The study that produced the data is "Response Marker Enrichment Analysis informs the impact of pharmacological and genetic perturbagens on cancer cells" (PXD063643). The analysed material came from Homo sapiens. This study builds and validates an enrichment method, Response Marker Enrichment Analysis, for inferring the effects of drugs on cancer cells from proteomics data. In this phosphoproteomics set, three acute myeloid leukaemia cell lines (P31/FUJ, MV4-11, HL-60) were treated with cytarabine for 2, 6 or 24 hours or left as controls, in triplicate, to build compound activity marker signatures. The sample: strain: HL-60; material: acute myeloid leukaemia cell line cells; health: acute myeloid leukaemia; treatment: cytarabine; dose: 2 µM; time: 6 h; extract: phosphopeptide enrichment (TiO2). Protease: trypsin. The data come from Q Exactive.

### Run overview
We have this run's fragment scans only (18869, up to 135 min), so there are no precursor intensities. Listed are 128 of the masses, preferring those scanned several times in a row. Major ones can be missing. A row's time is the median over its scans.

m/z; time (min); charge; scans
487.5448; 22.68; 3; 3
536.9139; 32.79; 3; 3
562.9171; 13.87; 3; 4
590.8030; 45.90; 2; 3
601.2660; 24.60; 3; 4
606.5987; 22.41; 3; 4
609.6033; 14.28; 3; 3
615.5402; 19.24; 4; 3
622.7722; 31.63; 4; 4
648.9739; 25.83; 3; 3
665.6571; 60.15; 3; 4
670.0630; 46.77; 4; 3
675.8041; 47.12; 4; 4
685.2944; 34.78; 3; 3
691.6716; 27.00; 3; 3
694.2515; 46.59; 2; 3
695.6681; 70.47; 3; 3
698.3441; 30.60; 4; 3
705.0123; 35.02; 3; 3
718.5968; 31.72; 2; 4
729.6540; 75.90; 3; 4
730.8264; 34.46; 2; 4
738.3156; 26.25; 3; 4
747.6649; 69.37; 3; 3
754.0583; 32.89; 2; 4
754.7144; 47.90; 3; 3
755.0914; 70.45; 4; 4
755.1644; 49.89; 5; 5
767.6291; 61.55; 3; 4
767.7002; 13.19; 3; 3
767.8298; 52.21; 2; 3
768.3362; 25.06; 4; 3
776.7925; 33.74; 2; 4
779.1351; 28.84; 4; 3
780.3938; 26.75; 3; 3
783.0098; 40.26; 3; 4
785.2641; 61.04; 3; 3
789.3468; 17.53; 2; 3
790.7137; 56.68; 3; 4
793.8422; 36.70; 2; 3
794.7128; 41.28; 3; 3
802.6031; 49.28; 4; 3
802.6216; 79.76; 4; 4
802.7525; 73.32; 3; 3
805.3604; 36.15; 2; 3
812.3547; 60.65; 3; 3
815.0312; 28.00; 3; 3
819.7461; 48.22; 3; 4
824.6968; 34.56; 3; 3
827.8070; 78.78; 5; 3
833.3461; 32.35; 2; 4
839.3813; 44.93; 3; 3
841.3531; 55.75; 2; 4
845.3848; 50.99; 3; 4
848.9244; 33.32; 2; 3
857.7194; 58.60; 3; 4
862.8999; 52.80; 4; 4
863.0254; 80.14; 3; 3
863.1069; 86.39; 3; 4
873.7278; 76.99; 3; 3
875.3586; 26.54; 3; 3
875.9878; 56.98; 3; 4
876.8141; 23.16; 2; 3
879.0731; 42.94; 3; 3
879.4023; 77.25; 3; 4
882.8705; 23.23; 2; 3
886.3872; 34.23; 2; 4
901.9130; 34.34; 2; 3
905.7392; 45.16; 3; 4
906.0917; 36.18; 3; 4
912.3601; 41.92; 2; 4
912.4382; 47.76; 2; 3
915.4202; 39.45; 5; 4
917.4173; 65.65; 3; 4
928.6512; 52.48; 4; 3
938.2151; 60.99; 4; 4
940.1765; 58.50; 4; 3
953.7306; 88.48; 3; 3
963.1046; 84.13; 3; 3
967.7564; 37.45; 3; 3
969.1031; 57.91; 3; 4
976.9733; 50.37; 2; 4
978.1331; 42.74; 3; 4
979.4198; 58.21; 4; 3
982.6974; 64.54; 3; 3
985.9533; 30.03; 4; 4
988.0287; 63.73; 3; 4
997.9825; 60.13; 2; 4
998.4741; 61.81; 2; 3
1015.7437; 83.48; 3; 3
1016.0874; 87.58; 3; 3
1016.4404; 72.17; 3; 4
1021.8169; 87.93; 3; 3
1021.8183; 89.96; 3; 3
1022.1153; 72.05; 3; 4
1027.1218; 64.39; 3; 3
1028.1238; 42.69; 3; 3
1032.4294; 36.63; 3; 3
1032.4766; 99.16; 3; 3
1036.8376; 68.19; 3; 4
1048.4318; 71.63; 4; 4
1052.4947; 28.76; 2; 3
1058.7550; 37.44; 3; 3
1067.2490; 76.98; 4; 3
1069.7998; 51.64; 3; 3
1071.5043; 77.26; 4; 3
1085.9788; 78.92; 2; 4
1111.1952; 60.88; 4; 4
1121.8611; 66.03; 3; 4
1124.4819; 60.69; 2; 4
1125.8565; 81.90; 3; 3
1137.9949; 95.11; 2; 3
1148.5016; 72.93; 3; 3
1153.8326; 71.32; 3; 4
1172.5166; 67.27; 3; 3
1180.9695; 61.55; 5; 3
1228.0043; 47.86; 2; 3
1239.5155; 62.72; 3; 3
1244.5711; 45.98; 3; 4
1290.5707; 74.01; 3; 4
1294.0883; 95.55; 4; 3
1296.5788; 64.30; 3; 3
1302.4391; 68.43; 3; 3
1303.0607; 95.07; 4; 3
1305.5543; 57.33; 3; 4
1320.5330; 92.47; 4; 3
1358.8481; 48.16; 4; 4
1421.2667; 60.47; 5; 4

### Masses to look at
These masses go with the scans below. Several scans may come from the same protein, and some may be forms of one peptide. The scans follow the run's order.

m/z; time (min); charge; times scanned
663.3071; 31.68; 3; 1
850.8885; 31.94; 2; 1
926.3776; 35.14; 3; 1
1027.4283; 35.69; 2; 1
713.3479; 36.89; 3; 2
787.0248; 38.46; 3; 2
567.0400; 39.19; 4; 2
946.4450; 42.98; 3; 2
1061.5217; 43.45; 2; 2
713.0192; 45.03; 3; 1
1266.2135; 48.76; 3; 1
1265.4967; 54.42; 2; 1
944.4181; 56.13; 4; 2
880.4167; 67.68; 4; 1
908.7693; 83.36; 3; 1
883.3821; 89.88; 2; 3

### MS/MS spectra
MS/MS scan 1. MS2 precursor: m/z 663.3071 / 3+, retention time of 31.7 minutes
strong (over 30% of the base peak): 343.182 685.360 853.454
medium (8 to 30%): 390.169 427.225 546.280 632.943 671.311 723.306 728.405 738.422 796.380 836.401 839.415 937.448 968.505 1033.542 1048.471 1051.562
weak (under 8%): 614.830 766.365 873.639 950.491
Likeliest peptide: no peptide assigned

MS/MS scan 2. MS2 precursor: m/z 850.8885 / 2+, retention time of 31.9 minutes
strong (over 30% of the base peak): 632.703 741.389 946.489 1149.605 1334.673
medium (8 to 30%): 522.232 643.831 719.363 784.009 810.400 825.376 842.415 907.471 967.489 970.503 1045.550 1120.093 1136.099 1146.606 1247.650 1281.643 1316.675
Likeliest peptide: S[Phospho]QASTTVDINTQVEK [85%] or SQAS[Phospho]TTVDINTQVEK [5%]
Interpreted peaks under the best match: y8 (946.489), y9 (1045.550), y10 (1146.606), y11 (1247.650), y12-H2O (1316.675), y12 (1334.673)

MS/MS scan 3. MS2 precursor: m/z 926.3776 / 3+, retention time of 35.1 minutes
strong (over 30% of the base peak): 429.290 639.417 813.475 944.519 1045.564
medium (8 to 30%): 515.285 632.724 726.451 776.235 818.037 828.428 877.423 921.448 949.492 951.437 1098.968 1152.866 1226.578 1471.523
Likeliest peptide: LDSSEMDHS[Phospho]ENEDYTMSSPLPGKK [70%] or LDSS[Phospho]EMDHSENEDYTMSSPLPGKK [10%] or LDS[Phospho]SEMDHSENEDYTMSSPLPGKK [10%]
Interpreted peaks under the best match: y4 (429.290), y6 (639.417), y7 (726.451), y8 (813.475), y9 (944.519), y17-H3PO4²⁺ (951.437), y10 (1045.564), b13-H3PO4 (1471.523)

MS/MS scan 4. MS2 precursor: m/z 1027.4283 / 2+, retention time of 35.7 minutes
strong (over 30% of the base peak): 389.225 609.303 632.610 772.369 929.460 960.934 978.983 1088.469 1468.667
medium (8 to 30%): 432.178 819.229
Likeliest peptide: IGGDAGTS[Phospho]LNSNDYGYGGQK [50%] or IGGDAGT[Phospho]SLNSNDYGYGGQK [10%] or something unlisted [40%]
Interpreted peaks under the best match: y6 (609.303), y7 (772.369), y10 (1088.469)

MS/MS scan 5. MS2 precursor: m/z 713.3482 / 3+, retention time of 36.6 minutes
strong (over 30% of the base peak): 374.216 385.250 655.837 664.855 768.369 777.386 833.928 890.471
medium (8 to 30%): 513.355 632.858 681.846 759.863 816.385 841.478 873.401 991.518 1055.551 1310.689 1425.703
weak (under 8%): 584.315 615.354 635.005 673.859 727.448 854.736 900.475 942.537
Likeliest peptide: M[Oxidation]ILIQDGS[Phospho]QNTNVDKPLR [90%] or M[Oxidation]ILIQDGSQNT[Phospho]NVDKPLR [5%]
Interpreted peaks under the best match: b3 (374.216), y3 (385.250), y4 (513.355), y10-NH3²⁺ (584.315), b5 (615.354), y12-H3PO4²⁺ (655.837), y6 (727.448), y14-H3PO4²⁺ (777.386), y15-H3PO4²⁺ (833.928), y7 (841.478), y16-H3PO4²⁺ (890.471), y8 (942.537), y12-H3PO4 (1310.689), y13-H3PO4 (1425.703)

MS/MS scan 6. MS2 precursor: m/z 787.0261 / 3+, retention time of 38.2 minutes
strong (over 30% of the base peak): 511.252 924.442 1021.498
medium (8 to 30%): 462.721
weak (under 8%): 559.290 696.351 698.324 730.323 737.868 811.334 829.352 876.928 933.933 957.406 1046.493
Likeliest peptide: VAPQNDS[Phospho]FGTQLPPMHQQQR [35%] or VAPQNDSFGT[Phospho]QLPPMHQQQR [25%] or something unlisted [40%]
Interpreted peaks under the best match: y7²⁺ (462.721), y8²⁺ (511.252), y4 (559.290), y5 (696.351), y18³⁺ (730.323), y7 (924.442), y8 (1021.498)

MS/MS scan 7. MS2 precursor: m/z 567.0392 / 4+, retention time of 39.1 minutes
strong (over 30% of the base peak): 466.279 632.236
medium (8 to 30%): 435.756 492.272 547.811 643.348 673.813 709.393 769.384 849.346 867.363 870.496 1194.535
Likeliest peptide: KLAS[Phospho]QGDSISSQLGPIHPPPR [50%] or KLASQGDS[Phospho]ISSQLGPIHPPPR [5%] or something unlisted [45%]
Interpreted peaks under the best match: y8²⁺ (435.756), y4 (466.279), y10-NH3²⁺ (547.811), y12²⁺ (643.348), b8-H3PO4 (769.384), b8-H2O (849.346), b8 (867.363), y8 (870.496)

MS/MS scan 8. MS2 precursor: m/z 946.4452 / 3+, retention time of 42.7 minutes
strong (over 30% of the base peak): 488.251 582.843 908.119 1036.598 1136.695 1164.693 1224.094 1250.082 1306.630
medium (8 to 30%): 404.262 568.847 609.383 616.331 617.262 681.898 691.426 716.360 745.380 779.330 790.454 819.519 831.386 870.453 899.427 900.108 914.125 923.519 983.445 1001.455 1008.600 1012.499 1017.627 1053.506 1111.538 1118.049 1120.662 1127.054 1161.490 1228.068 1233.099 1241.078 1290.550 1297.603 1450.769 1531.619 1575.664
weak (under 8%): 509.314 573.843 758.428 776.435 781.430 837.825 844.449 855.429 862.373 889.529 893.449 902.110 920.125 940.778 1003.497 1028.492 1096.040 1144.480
Likeliest peptide: KLGPGRPLPTFPTSEC[Carbamidomethyl]TS[Phospho]DVEPDTR [70%] or KLGPGRPLPTFPTSEC[Carbamidomethyl]T[Phospho]SDVEPDTR [15%]
Interpreted peaks under the best match: y4 (488.251), b10²⁺ (509.314), b11-H2O²⁺ (573.843), b11²⁺ (582.843), b6 (609.383), b13²⁺ (681.898), y6 (716.360), b15-NH3²⁺ (781.430), b8 (819.519), y7 (831.386), p-NH3³⁺ (940.778), y9-H3PO4 (1001.455), b19-H3PO4²⁺ (1012.499), b10 (1017.627), a11 (1136.695), y10-H3PO4 (1161.490), b11 (1164.693), y14-H3PO4 (1575.664)

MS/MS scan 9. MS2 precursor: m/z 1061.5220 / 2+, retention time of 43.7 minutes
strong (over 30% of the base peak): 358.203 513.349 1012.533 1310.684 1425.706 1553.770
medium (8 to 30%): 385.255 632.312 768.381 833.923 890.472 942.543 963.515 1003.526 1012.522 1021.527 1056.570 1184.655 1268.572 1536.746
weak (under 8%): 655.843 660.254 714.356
Against scan 5, this peptide measures about 15.99 Da lighter. The peaks in common include that scan's y3, y4 and y8.
Likeliest peptide: MILIQDGS[Phospho]QNTNVDKPLR [98%]
Interpreted peaks: y3 (385.255), y4 (513.349), y12-H3PO4²⁺ (655.843), y15-H3PO4²⁺ (833.923), y16-H3PO4²⁺ (890.472), y8 (942.543), p-H3PO4²⁺ (1012.533), y9 (1056.570), y10 (1184.655), y12-H3PO4 (1310.684), y13-H3PO4 (1425.706), y14-H3PO4 (1553.770)

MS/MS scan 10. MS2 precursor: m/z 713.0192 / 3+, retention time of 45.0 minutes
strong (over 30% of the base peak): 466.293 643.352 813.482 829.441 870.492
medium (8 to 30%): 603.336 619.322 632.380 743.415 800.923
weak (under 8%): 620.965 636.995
Likeliest peptide: LAS[Phospho]QGDSISSQLGPIHPPPR [90%]
Interpreted peaks: y5 (603.336), y12²⁺ (643.352), y14²⁺ (743.415), y15²⁺ (800.923), y7 (813.482), y16²⁺ (829.441), y8 (870.492)

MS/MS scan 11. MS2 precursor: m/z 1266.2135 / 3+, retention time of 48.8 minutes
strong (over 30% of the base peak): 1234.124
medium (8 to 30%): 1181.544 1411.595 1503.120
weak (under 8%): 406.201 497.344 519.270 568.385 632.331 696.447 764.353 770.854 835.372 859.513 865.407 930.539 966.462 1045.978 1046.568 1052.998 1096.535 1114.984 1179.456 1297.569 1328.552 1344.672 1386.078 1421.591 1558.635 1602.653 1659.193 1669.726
Likeliest peptide: KAALLAQYADVT[Phospho]DEEDEADEKDDSGATTMNIGSDK [85%] or something unlisted [15%]
Interpreted peaks: y4 (406.201), b5 (497.344), y5 (519.270), b6 (568.385), b7 (696.447), y7 (764.353), b8 (859.513), y8 (865.407), b9 (930.539), y9 (966.462), y12 (1181.544), y14 (1411.595)

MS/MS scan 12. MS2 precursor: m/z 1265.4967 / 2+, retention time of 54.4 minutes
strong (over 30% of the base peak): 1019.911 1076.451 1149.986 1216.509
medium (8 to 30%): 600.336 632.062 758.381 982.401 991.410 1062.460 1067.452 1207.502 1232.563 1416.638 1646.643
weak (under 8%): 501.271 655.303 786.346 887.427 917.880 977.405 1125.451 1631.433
Likeliest peptide: unassigned

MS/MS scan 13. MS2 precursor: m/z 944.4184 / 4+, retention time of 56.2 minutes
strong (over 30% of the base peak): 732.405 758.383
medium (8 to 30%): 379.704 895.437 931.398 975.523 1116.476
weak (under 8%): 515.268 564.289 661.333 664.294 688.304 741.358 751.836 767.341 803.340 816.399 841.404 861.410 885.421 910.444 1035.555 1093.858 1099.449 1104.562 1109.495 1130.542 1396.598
Likeliest peptide: GQPGNAYDGAGQPSAAYLSMSQGAVANANST[Phospho]PPPYER [35%] or GQPGNAYDGAGQPSAAYLSMSQGAVANANS[Phospho]TPPPYER [20%] or something unlisted [45%]
Interpreted peaks under the best match: y5 (661.333), b7 (688.304), y6-NH3 (741.358), y6 (758.383), b8 (803.340), y7-H3PO4 (841.404), b10 (931.398), b12-NH3 (1099.449), b12 (1116.476), y12 (1396.598)

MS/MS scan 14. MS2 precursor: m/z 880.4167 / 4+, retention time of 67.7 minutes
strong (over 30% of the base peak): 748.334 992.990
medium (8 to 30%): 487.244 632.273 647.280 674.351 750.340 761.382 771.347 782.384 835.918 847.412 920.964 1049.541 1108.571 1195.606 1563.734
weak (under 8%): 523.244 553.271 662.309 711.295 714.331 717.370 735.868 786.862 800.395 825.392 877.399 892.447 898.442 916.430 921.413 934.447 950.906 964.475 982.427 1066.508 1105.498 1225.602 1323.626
Likeliest peptide: S[Phospho]SHYGGSLPNVNQIGSGLAEFQSPLHSPLDSSR [45%] or SSHYGGS[Phospho]LPNVNQIGSGLAEFQSPLHSPLDSSR [25%] or SS[Phospho]HYGGSLPNVNQIGSGLAEFQSPLHSPLDSSR [15%]
Interpreted peaks under the best match: int(PNVNQ) (553.271), b13-H3PO4²⁺ (662.309), y6 (674.351), b13²⁺ (711.295), y13²⁺ (735.868), y7 (761.382), b8-H3PO4 (771.347), y14²⁺ (800.395), y15²⁺ (835.918), y16²⁺ (892.447), y8 (898.442), y17²⁺ (920.964), y18²⁺ (964.475), b10-H3PO4 (982.427), y19²⁺ (992.990), y20²⁺ (1049.541), y10 (1108.571), y11 (1195.606), b13-H3PO4 (1323.626)

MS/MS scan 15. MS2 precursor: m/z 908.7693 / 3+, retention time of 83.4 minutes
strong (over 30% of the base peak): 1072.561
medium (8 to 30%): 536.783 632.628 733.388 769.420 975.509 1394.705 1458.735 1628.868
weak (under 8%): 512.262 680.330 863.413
Likeliest peptide: S[Phospho]PDVISSASTALSQDIPEIASEALSR [15%] or SPDVISSAS[Phospho]TALSQDIPEIASEALSR [10%] or SPDVISS[Phospho]ASTALSQDIPEIASEALSR [10%] or SPDVIS[Phospho]SASTALSQDIPEIASEALSR [10%] or something unlisted [55%]
Interpreted peaks under the best match: y10²⁺ (536.783), y7 (733.388), y9 (975.509), y10 (1072.561), y15 (1628.868)

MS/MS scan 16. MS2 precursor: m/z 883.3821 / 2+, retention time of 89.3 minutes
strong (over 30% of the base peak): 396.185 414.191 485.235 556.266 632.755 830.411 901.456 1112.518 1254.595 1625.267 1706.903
Likeliest peptide: [Acetyl]-AAGTAAALAFLS[Phospho]QES[Phospho]R [60%] or something unlisted [40%]
Interpreted peaks: b5-H2O (396.185), b5 (414.191), b6 (485.235), b7 (556.266), y10-NH3²⁺ (632.755), y9-H3PO4 (1112.518), y11-H3PO4 (1254.595)

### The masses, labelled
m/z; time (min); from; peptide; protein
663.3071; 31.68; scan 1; unassigned; -
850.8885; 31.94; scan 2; S[Phospho]QASTTVDINTQVEK (site uncertain); MDC1
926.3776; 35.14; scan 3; LDSSEMDHS[Phospho]ENEDYTMSSPLPGKK (site uncertain); PDS5B
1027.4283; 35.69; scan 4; IGGDAGTS[Phospho]LNSNDYGYGGQK (only a guess); FUBP1, if the peptide is right
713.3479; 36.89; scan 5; M[Oxidation]ILIQDGS[Phospho]QNTNVDKPLR (site uncertain); KHSRP
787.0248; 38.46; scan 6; VAPQNDS[Phospho]FGTQLPPMHQQQR (only a guess); a variant or close relative of FUBP1, if the peptide is right
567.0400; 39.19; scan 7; KLAS[Phospho]QGDSISSQLGPIHPPPR (uncertain); KHSRP, if the peptide is right
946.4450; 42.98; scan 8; KLGPGRPLPTFPTSEC[Carbamidomethyl]TS[Phospho]DVEPDTR (site uncertain); DDX54
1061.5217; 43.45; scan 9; MILIQDGS[Phospho]QNTNVDKPLR; KHSRP
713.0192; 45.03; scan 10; LAS[Phospho]QGDSISSQLGPIHPPPR; KHSRP
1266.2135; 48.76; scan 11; KAALLAQYADVT[Phospho]DEEDEADEKDDSGATTMNIGSDK; CCDC43
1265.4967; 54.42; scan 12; unassigned; -
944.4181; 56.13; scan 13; GQPGNAYDGAGQPSAAYLSMSQGAVANANST[Phospho]PPPYER (only a guess); RBM14, if the peptide is right
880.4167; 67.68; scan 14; S[Phospho]SHYGGSLPNVNQIGSGLAEFQSPLHSPLDSSR (site uncertain); CRTC2
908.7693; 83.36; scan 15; S[Phospho]PDVISSASTALSQDIPEIASEALSR (only a guess); EDC4, if the peptide is right
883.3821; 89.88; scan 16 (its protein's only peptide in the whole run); [Acetyl]-AAGTAAALAFLS[Phospho]QES[Phospho]R (uncertain); NPM3, if the peptide is right (rests on one peptide)

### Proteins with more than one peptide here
- Scans 5, 9 and 10: 2 peptides of Far upstream element-binding protein 2 (KHSRP, Q92945). These scans cover residues 123-142 and 267-284 of its 711 residues. Scan 7 may belong here too.